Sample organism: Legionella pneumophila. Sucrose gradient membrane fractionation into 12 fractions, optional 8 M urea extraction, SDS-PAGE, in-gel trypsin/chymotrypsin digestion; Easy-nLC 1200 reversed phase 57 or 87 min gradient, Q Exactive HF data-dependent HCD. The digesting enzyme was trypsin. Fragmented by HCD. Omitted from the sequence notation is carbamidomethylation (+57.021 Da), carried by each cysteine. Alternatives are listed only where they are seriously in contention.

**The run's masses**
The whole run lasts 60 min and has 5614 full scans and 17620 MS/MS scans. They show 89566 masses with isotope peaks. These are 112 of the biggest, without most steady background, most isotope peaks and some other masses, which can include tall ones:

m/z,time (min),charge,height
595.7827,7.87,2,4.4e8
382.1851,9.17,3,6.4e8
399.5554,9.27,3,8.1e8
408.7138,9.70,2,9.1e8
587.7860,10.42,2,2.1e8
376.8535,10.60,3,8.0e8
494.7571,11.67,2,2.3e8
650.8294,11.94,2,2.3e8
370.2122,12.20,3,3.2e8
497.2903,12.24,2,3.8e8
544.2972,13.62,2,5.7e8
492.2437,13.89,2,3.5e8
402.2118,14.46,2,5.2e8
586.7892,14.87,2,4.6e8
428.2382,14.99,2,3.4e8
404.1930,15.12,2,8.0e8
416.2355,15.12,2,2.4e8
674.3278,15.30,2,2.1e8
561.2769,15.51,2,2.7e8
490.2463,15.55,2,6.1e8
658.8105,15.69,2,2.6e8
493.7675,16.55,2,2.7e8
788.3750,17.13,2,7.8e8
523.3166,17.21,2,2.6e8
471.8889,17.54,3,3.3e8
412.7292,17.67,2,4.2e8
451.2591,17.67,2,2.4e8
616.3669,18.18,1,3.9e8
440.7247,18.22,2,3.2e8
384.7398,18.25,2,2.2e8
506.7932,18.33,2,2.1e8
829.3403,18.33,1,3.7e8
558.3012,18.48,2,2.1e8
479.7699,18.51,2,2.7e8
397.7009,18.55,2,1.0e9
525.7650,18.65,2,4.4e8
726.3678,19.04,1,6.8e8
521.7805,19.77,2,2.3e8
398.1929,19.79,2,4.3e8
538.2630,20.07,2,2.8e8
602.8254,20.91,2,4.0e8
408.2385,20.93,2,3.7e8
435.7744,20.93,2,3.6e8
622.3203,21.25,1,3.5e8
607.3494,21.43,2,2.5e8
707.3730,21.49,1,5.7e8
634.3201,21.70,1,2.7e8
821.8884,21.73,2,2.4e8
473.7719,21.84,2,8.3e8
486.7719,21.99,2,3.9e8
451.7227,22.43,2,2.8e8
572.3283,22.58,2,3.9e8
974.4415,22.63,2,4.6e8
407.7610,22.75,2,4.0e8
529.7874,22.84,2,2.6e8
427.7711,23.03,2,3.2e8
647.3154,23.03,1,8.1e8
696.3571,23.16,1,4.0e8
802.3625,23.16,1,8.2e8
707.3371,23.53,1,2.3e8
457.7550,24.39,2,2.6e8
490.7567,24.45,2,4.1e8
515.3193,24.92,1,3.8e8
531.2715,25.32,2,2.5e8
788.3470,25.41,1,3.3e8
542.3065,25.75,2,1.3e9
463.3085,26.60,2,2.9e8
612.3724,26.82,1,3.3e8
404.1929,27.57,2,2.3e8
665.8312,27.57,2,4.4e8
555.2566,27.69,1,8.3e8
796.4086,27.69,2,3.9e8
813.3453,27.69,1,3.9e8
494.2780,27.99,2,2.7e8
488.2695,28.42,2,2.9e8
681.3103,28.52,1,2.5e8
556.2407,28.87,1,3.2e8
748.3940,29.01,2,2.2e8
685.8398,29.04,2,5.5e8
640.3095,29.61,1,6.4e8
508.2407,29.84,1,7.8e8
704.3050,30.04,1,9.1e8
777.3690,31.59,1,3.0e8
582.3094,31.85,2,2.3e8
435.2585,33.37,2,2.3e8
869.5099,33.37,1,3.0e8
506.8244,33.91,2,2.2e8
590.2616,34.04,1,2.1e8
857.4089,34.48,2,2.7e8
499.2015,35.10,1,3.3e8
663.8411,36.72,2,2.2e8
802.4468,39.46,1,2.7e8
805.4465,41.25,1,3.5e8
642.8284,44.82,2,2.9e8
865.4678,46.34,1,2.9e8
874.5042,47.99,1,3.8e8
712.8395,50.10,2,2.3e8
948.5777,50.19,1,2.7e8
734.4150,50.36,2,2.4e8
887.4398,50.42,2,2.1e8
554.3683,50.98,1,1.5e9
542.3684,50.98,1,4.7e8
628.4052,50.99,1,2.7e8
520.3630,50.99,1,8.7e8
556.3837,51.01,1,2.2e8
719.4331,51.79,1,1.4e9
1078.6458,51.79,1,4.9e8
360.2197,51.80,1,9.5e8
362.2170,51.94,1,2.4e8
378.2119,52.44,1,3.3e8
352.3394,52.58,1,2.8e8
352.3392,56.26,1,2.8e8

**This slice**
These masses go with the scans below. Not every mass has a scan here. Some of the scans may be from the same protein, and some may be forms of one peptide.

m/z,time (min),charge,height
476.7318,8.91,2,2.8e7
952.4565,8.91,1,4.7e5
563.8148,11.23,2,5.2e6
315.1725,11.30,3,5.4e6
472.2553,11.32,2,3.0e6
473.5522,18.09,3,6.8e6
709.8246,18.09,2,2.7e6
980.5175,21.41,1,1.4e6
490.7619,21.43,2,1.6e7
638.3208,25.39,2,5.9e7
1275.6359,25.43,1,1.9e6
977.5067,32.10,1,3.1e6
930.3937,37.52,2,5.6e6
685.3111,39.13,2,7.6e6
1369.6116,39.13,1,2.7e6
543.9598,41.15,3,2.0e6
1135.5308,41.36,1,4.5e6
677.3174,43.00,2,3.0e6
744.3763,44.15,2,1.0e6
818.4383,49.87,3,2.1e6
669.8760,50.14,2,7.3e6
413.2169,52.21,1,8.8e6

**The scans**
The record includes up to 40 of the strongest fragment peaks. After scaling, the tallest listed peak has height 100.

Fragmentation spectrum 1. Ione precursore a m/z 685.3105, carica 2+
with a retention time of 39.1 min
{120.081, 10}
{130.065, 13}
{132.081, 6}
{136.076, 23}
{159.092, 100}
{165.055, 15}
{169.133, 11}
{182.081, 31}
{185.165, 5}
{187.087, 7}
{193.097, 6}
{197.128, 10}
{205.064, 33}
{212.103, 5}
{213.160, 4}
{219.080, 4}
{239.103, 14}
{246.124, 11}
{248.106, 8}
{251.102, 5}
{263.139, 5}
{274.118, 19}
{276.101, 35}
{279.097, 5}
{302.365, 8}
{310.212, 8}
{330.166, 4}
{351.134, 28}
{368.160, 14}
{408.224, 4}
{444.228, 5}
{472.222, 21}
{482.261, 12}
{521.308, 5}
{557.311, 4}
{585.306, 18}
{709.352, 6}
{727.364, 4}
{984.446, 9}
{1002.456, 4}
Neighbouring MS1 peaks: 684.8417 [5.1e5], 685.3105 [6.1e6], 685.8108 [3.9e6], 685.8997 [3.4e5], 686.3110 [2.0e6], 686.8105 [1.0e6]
Best candidate: M(ox)GAPVIGDSASWY
Confidence: 0.99
Alternative assignments: none found
Assignments:
  136.076 immonium Y
  159.092 immonium W
  169.133 int PV-CO
  182.081 y1
  185.165 int VI-CO
  197.128 int PV
  205.064 b2
  212.103 b3-CH4SO
  213.160 int VI
  246.124 int SW-CO
  248.106 a3
  274.118 int SW
  276.101 b3
  310.212 int PVI
  368.160 y2
  408.224 b5-CH4SO
  444.228 a5
  472.222 b5
  482.261 int PVIGD
  521.308 b6-CH4SO
  557.311 a6
  585.306 b6
  984.446 b11-H2O
  1002.456 b11

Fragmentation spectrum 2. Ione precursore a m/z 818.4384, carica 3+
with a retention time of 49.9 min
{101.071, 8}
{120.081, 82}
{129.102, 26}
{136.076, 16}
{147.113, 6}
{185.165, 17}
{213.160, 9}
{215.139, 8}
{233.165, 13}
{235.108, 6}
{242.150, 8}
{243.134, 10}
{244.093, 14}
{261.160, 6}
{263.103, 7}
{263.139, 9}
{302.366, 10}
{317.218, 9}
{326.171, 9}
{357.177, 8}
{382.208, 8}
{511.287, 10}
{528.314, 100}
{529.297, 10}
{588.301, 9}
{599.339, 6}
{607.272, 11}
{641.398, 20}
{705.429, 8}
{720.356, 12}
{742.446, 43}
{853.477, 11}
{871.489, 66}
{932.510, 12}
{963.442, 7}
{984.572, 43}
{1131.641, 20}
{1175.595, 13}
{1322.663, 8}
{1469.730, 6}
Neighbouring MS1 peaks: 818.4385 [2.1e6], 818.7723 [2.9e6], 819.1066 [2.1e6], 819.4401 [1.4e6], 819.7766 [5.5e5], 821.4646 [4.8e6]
Best candidate: VLKEEGYIQDFFIETLPNGLK
Confidence: 0.99
Alternative assignments: none found
Assignments:
  101.071 immonium Q
  120.081 immonium F
  129.102 y1-H2O
  136.076 immonium Y
  147.113 y1
  185.165 a2
  213.160 b2
  215.139 int TL
  233.165 int FI-CO
  235.108 int DF-CO
  242.150 int IQ
  243.134 int IE
  244.093 int QD
  261.160 int FI
  263.103 int DF
  317.218 y3
  357.177 int IQD
  382.208 int LPNG
  511.287 y5-NH3
  528.314 y5
  588.301 b10 2+
  599.339 b5
  641.398 y6
  742.446 y7
  853.477 y8-H2O
  871.489 y8
  932.510 b8
  984.572 y9
  1131.641 y10
  1175.595 b10
  1322.663 b11
  1469.730 b12

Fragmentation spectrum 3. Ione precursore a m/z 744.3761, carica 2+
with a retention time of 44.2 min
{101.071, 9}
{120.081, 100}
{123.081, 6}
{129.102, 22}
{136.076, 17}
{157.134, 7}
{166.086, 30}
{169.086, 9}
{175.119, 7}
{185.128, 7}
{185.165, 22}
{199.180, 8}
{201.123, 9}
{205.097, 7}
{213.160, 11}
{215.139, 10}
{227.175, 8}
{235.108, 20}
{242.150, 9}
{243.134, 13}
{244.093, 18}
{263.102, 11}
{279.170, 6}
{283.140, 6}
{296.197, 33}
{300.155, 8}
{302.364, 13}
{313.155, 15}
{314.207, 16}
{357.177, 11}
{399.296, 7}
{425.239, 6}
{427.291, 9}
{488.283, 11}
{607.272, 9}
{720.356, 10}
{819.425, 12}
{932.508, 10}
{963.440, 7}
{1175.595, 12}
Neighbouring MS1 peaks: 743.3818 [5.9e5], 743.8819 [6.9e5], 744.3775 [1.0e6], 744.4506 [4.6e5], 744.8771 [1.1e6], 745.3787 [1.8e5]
Compared with scan 2, this peptide measures about 965.56 Da lighter. The peaks in common include that scan's b2, b8 and b10. Moved by the same mass: scan 2's y10 to 166.086 (y1 here).
Best candidate: VLKEEGYIQDFF
Confidence: 0.85
Alternative assignments: none found
Assignments:
  101.071 immonium Q
  120.081 immonium F
  136.076 immonium Y
  166.086 y1
  185.165 a2
  213.160 b2
  235.108 int DF-CO
  242.150 int IQ
  244.093 int QD
  263.102 int DF
  313.155 y2
  357.177 int IQD
  819.425 b7
  932.508 b8
  1175.595 b10

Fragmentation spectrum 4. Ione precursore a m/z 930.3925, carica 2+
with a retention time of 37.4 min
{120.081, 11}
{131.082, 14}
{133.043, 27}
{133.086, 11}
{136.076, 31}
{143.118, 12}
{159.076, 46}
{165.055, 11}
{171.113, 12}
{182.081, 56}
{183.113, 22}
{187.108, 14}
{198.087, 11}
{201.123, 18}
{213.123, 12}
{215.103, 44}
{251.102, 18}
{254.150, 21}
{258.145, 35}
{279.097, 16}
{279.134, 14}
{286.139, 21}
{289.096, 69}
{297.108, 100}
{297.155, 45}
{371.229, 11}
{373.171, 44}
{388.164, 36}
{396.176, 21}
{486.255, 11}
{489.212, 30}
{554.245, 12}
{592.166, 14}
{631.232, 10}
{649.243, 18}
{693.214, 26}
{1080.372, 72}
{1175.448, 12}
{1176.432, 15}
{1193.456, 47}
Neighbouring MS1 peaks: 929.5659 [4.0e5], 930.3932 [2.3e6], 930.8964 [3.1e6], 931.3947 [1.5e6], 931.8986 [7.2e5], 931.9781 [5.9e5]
Best candidate: GACVTCSDNDIISAVDY
Confidence: 0.99
Alternative assignments: none found
Assignments:
  131.082 int SA-CO
  133.043 immonium C(cam)
  136.076 immonium Y
  143.118 int AV-CO
  159.076 int SA
  171.113 int AV
  182.081 y1
  183.113 int VT-H2O
  187.108 int VD-CO
  201.123 int VT
  215.103 int VD
  258.145 int SAV
  279.097 y2-H2O
  286.139 int AVD
  289.096 b3
  297.108 y2
  371.229 int ISAV
  373.171 int SAVD
  388.164 b4
  396.176 y3
  489.212 b5
  554.245 y5
  631.232 b6-H2O
  649.243 b6
  1080.372 b10
  1175.448 b11-H2O
  1176.432 b11-NH3
  1193.456 b11

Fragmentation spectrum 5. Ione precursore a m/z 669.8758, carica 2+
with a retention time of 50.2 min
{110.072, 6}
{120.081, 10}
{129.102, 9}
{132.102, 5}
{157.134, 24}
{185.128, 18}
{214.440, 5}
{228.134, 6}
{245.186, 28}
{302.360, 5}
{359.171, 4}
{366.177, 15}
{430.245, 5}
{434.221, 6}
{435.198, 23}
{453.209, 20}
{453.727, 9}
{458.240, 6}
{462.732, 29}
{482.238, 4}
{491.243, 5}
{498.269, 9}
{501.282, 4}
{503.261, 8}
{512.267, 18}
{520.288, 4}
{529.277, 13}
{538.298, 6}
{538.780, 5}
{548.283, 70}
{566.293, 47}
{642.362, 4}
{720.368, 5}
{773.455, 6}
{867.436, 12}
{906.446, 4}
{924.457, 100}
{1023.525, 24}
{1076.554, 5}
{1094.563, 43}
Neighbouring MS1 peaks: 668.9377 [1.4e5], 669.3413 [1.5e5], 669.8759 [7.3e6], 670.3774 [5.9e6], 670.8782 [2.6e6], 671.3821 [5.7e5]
Best candidate: DLHSIPGFGVAIL
Confidence: 0.99
Alternative assignments: none found
Assignments:
  110.072 immonium H
  120.081 immonium F
  132.102 y1
  157.134 int AI-CO
  185.128 int AI
  228.134 int GVA
  245.186 y2
  359.171 int PGFG
  366.177 b3
  434.221 b8 2+
  435.198 b4-H2O
  453.209 b4
  453.727 b9-H2O 2+
  458.240 int PGFGV
  462.732 b9 2+
  503.261 b10-H2O 2+
  512.267 b10 2+
  529.277 int PGFGVA
  538.298 a5
  538.780 b11-H2O 2+
  548.283 b5-H2O
  566.293 b5
  720.368 b7
  773.455 y8
  867.436 b8
  906.446 b9-H2O
  924.457 b9
  1023.525 b10
  1076.554 b11-H2O
  1094.563 b11

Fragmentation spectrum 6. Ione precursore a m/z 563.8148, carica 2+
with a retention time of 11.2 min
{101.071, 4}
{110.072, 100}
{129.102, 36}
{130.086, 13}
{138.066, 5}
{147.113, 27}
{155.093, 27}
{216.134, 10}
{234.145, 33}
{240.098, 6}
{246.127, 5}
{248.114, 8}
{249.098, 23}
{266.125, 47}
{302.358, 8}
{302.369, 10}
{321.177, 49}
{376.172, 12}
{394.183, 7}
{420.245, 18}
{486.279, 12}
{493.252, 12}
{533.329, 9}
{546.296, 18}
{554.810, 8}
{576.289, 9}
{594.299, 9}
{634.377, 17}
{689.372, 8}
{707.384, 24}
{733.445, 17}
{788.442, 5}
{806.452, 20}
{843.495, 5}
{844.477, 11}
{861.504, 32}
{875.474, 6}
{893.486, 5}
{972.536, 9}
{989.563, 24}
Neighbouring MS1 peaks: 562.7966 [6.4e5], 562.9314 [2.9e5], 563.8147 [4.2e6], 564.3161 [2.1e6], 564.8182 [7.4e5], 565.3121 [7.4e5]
Best candidate: HQQVTLVSSK
Confidence: 0.99
Alternative assignments: none found
Assignments:
  101.071 immonium Q
  110.072 immonium H
  129.102 y1-H2O
  130.086 y1-NH3
  147.113 y1
  216.134 y2-H2O
  234.145 y2
  248.114 b2-H2O
  249.098 b2-NH3
  266.125 b2
  321.177 y3
  376.172 b3-H2O
  394.183 b3
  420.245 y4
  486.279 y9-H2O 2+
  493.252 b4
  533.329 y5
  554.810 prec-H2O 2+
  576.289 b5-H2O
  594.299 b5
  634.377 y6
  689.372 b6-H2O
  707.384 b6
  733.445 y7
  788.442 b7-H2O
  806.452 b7
  843.495 y8-H2O
  844.477 y8-NH3
  861.504 y8
  875.474 b8-H2O
  893.486 b8
  972.536 y9-NH3
  989.563 y9

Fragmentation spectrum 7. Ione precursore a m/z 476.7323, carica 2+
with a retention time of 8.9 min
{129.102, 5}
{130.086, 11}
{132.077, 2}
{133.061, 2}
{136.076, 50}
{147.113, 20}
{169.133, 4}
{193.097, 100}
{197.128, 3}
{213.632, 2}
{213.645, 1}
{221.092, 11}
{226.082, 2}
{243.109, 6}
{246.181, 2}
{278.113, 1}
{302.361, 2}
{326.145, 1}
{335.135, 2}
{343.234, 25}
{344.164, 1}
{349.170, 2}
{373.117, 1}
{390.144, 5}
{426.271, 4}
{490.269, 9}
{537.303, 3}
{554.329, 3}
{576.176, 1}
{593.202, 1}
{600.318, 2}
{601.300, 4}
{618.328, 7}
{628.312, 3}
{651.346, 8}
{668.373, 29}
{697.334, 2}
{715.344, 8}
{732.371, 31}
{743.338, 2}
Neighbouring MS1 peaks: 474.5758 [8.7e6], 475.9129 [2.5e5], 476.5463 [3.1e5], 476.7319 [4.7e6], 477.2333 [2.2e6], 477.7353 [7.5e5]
Best candidate: GYNQM(ox)PVK
Confidence: 0.99
Alternative assignments: none found
Assignments:
  129.102 y1-H2O
  130.086 y1-NH3
  136.076 immonium Y
  147.113 y1
  169.133 int PV-CO
  193.097 a2
  197.128 int PV
  221.092 b2
  243.109 int NQ
  246.181 y2
  278.113 int YN
  335.135 b3
  343.234 y3
  344.164 int M(ox)PV
  390.144 int NQM(ox)
  426.271 y4-CH4SO
  490.269 y4
  554.329 y5-CH4SO
  593.202 b5-NH3
  601.300 y5-NH3
  618.328 y5
  668.373 y6-CH4SO
  715.344 y6-NH3
  732.371 y6

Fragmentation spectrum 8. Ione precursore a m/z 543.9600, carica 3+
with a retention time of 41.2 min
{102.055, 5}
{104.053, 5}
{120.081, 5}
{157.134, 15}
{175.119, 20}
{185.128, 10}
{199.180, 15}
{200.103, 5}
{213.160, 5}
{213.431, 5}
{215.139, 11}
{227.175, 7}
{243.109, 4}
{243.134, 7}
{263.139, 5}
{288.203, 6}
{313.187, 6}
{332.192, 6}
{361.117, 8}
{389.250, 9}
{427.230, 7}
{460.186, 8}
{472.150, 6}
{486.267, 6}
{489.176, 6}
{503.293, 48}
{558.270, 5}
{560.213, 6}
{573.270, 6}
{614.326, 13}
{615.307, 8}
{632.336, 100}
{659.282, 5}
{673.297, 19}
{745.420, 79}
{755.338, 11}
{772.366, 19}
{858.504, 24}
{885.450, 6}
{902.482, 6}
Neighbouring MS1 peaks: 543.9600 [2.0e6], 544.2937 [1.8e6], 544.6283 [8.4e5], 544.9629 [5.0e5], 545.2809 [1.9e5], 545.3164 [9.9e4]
Best candidate: IAQNMDVLIENTIR
Confidence: 0.99
Alternative assignments: none found
Assignments:
  102.055 immonium E
  104.053 immonium M
  157.134 a2
  175.119 y1
  185.128 b2
  199.180 int LI-CO
  200.103 int AQ
  213.160 int VL
  215.139 int TI
  227.175 int LI
  243.109 int QN
  243.134 int IE
  288.203 y2
  313.187 b3
  361.117 int NMD
  389.250 y3
  427.230 b4
  460.186 int NMDV
  486.267 y4-NH3
  489.176 int QNMD
  503.293 y4
  558.270 b5
  614.326 y5-H2O
  615.307 y5-NH3
  632.336 y5
  673.297 b6
  745.420 y6
  755.338 b7-NH3
  772.366 b7
  858.504 y7
  885.450 b8

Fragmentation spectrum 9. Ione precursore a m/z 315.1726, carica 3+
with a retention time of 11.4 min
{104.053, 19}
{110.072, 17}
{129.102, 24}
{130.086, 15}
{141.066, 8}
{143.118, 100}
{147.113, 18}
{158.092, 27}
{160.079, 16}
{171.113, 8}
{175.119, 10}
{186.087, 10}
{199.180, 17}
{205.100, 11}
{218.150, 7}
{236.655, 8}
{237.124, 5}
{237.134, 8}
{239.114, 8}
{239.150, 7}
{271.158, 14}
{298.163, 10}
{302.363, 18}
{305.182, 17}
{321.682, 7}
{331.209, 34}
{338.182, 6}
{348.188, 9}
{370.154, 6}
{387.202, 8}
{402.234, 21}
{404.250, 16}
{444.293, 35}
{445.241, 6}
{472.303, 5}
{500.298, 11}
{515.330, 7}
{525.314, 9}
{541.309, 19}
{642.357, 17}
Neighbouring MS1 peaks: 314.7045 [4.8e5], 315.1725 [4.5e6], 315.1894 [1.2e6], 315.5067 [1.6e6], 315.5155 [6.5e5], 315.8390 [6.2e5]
Best candidate: GIMTHVSAK
Confidence: 0.99
Alternative assignments: none found
Assignments:
  104.053 immonium M
  110.072 immonium H
  129.102 y1-H2O
  130.086 y1-NH3
  143.118 a2
  147.113 y1
  171.113 b2
  218.150 y2
  237.134 int HV
  239.114 int TH
  271.158 y5 2+
  305.182 y3
  321.682 y6 2+
  338.182 int THV
  370.154 int MTH
  387.202 y7 2+
  404.250 y4
  541.309 y5
  642.357 y6

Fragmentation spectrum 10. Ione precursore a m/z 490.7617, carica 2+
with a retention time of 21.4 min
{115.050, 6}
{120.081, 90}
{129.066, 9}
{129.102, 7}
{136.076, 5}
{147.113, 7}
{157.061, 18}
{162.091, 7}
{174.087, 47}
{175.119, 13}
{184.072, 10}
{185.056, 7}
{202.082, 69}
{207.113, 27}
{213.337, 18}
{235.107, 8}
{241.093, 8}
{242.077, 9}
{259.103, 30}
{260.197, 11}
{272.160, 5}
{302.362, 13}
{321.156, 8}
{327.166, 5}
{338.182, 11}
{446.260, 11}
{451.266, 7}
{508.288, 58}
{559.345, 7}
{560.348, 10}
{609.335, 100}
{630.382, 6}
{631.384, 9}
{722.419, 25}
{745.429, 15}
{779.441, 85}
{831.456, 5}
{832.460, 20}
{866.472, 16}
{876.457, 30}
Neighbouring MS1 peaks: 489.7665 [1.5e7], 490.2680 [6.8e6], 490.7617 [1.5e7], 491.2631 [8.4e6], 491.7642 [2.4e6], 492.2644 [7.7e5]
Best candidate: NSGLTGLYR
Confidence: 0.99
Alternative assignments: none found
Assignments:
  136.076 immonium Y
  174.087 a2
  175.119 y1
  184.072 b2-H2O
  185.056 b2-NH3
  202.082 b2
  241.093 b3-H2O
  242.077 b3-NH3
  259.103 b3
  272.160 int GLT
  321.156 y2-NH3
  338.182 y2
  451.266 y3
  508.288 y4
  609.335 y5
  722.419 y6
  779.441 y7
  866.472 y8
Further peaks fit a co-eluting peptide: FSNAIGEIK [z=2] - y1 147.113, b2 235.107, y2 260.197, y4 446.260, y5 559.345, y6 630.382, y8 831.456

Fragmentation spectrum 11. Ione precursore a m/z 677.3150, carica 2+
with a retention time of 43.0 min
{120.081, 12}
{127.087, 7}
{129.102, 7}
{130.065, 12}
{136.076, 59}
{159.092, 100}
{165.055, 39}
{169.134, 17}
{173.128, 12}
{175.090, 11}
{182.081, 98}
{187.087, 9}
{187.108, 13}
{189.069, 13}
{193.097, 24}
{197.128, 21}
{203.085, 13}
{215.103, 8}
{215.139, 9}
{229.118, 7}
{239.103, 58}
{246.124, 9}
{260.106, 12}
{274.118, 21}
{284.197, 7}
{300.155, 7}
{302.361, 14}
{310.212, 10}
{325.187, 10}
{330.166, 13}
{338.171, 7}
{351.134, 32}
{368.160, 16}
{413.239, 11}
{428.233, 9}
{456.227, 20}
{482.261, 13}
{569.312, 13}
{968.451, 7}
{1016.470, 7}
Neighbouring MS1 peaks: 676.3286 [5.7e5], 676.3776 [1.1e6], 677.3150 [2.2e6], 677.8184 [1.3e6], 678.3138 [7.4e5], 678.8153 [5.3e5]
Against scan 1, this peptide measures about 15.99 Da lighter. Recurring here: scan 1's y1 and y2. Moved by the same mass: scan 1's b2 to 189.069, b3 to 260.106, b5 to 456.227, b6 to 569.312.
Best candidate: MGAPVIGDSASWY
Confidence: 0.90
Alternative assignments: none found
Assignments:
  136.076 immonium Y
  159.092 immonium W
  169.134 int PV-CO
  182.081 y1
  189.069 b2
  197.128 int PV
  246.124 int SW-CO
  260.106 b3
  274.118 int SW
  310.212 int PVI
  325.187 int GAPV
  368.160 y2
  428.233 a5
  456.227 b5
  482.261 int PVIGD
  569.312 b6
  968.451 b11-H2O

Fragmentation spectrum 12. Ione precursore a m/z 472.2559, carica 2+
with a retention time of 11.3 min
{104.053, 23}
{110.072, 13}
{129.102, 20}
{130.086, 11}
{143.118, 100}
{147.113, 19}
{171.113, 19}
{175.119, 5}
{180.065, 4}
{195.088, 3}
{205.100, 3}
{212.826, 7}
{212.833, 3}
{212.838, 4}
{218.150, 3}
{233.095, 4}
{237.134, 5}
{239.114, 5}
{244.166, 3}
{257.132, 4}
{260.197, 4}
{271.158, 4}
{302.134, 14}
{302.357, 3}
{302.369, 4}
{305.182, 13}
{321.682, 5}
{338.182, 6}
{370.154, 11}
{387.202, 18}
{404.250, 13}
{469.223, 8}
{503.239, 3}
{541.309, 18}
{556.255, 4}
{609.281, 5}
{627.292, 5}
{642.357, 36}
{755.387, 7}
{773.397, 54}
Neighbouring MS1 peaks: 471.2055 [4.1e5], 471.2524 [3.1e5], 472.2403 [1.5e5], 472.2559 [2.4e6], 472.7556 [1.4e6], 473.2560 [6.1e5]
The same neutral mass as scan 9, in a different charge state and at about the same time. The peaks in common include scan 9's y2, y3, y4, y5, y5 2+, y6, y6 2+ and y7 2+.
Best candidate: GIMTHVSAK
Confidence: 0.99
Alternative assignments: none found
Assignments:
  104.053 immonium M
  110.072 immonium H
  129.102 y1-H2O
  130.086 y1-NH3
  143.118 a2
  147.113 y1
  171.113 b2
  205.100 int MT-CO
  218.150 y2
  233.095 int MT
  237.134 int HV
  239.114 int TH
  271.158 y5 2+
  305.182 y3
  321.682 y6 2+
  338.182 int THV
  370.154 int MTH
  387.202 y7 2+
  404.250 y4
  469.223 int MTHV
  541.309 y5
  642.357 y6
  755.387 y7-H2O
  773.397 y7

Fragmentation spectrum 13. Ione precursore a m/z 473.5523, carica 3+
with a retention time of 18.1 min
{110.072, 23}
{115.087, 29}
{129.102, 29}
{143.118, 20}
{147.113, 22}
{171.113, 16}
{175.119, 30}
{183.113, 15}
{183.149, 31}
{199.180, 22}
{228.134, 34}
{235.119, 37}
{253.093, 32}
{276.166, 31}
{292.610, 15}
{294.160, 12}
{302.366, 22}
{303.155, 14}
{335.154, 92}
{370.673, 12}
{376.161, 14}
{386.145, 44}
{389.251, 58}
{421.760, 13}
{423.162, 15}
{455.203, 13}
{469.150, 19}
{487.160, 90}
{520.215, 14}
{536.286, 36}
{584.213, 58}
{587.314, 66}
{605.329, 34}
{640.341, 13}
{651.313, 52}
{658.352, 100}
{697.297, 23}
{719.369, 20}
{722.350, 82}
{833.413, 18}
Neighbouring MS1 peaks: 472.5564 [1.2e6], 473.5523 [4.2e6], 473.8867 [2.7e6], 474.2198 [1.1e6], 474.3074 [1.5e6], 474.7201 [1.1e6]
Best candidate: SM(ox)HDPIADM(ox)LTR
Confidence: 0.99
Alternative assignments: none found
Assignments:
  110.072 immonium H
  175.119 y1
  276.166 y2
  292.610 b5 2+
  389.251 y3
  423.162 b4-CH4SO
  469.150 b4-H2O
  487.160 b4
  520.215 b5-CH4SO
  536.286 y4
  584.213 b5
  587.314 y5-CH4SO
  651.313 y5
  658.352 y6-CH4SO
  697.297 b6
  722.350 y6

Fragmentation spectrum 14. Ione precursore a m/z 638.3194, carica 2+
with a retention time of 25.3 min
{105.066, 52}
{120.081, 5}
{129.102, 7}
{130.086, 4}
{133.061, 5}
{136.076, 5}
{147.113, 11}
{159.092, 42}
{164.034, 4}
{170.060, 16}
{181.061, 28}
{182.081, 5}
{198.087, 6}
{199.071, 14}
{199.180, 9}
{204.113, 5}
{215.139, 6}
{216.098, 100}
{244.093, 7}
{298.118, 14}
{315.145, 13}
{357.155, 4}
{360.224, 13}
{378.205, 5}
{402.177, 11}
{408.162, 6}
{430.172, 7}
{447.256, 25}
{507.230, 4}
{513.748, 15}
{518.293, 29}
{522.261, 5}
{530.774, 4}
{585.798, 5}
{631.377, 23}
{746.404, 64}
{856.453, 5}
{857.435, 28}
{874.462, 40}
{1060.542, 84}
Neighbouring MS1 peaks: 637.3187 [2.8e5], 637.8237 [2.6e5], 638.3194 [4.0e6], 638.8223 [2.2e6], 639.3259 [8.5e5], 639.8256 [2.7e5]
Best candidate: SQWQDLASGGVK
Confidence: 0.99
Alternative assignments: none found
Assignments:
  129.102 y1-H2O
  130.086 y1-NH3
  147.113 y1
  159.092 immonium W
  198.087 b2-H2O
  199.071 b2-NH3
  216.098 b2
  244.093 int QD
  315.145 int QW
  360.224 y4
  402.177 b3
  430.172 int WQD
  447.256 y5
  518.293 y6
  522.261 y10-NH3 2+
  530.774 y10 2+
  585.798 y11-H2O 2+
  631.377 y7
  746.404 y8
  856.453 y9-H2O
  857.435 y9-NH3
  874.462 y9
  1060.542 y10

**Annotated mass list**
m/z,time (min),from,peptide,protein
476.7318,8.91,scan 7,GYNQM(ox)PVK,C-type cytochrome (A0AAN5TC03)
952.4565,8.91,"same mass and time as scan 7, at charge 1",GYNQM(ox)PVK,C-type cytochrome (A0AAN5TC03)
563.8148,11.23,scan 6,HQQVTLVSSK,rpsH
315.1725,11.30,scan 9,GIMTHVSAK,rpsH
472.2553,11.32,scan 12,GIMTHVSAK,rpsH
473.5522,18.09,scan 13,SM(ox)HDPIADM(ox)LTR,rpsH
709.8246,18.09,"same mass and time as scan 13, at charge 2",SM(ox)HDPIADM(ox)LTR,rpsH
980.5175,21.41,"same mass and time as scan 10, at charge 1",NSGLTGLYR,C-type cytochrome (A0AAN5TC03)
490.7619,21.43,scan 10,NSGLTGLYR,C-type cytochrome (A0AAN5TC03)
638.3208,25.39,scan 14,SQWQDLASGGVK,C-type cytochrome (A0AAN5TC03)
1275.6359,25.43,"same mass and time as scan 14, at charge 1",SQWQDLASGGVK,C-type cytochrome (A0AAN5TC03)
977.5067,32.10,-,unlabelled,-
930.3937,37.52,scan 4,GACVTCSDNDIISAVDY,C-type cytochrome (A0AAN5TC03)
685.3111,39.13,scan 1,M(ox)GAPVIGDSASWY,C-type cytochrome (A0AAN5TC03)
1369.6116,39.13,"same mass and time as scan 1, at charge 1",M(ox)GAPVIGDSASWY,C-type cytochrome (A0AAN5TC03)
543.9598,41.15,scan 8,IAQNMDVLIENTIR,C-type cytochrome (A0AAN5TC03)
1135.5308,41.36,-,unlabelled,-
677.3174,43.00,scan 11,MGAPVIGDSASWY,C-type cytochrome (A0AAN5TC03)
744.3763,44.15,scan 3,VLKEEGYIQDFF,rpsH
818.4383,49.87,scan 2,VLKEEGYIQDFFIETLPNGLK,rpsH
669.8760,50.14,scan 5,DLHSIPGFGVAIL,rpsH
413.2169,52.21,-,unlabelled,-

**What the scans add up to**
- Scans 1, 4, 7, 8, 10, 11 and 14: 6 peptides of C-type cytochrome (JBK99_13805, A0AAN5TC03). These scans cover residues 374-386, 391-399, 404-428, 437-448 and 486-499 of its 537 residues.
- Scans 2, 3, 5, 6, 9, 12 and 13: 6 peptides of Small ribosomal subunit protein uS8 (rpsH, Q5ZYM9). These scans cover residues 2-13, 22-31, 39-59, 93-105 and 110-118 of its 131 residues.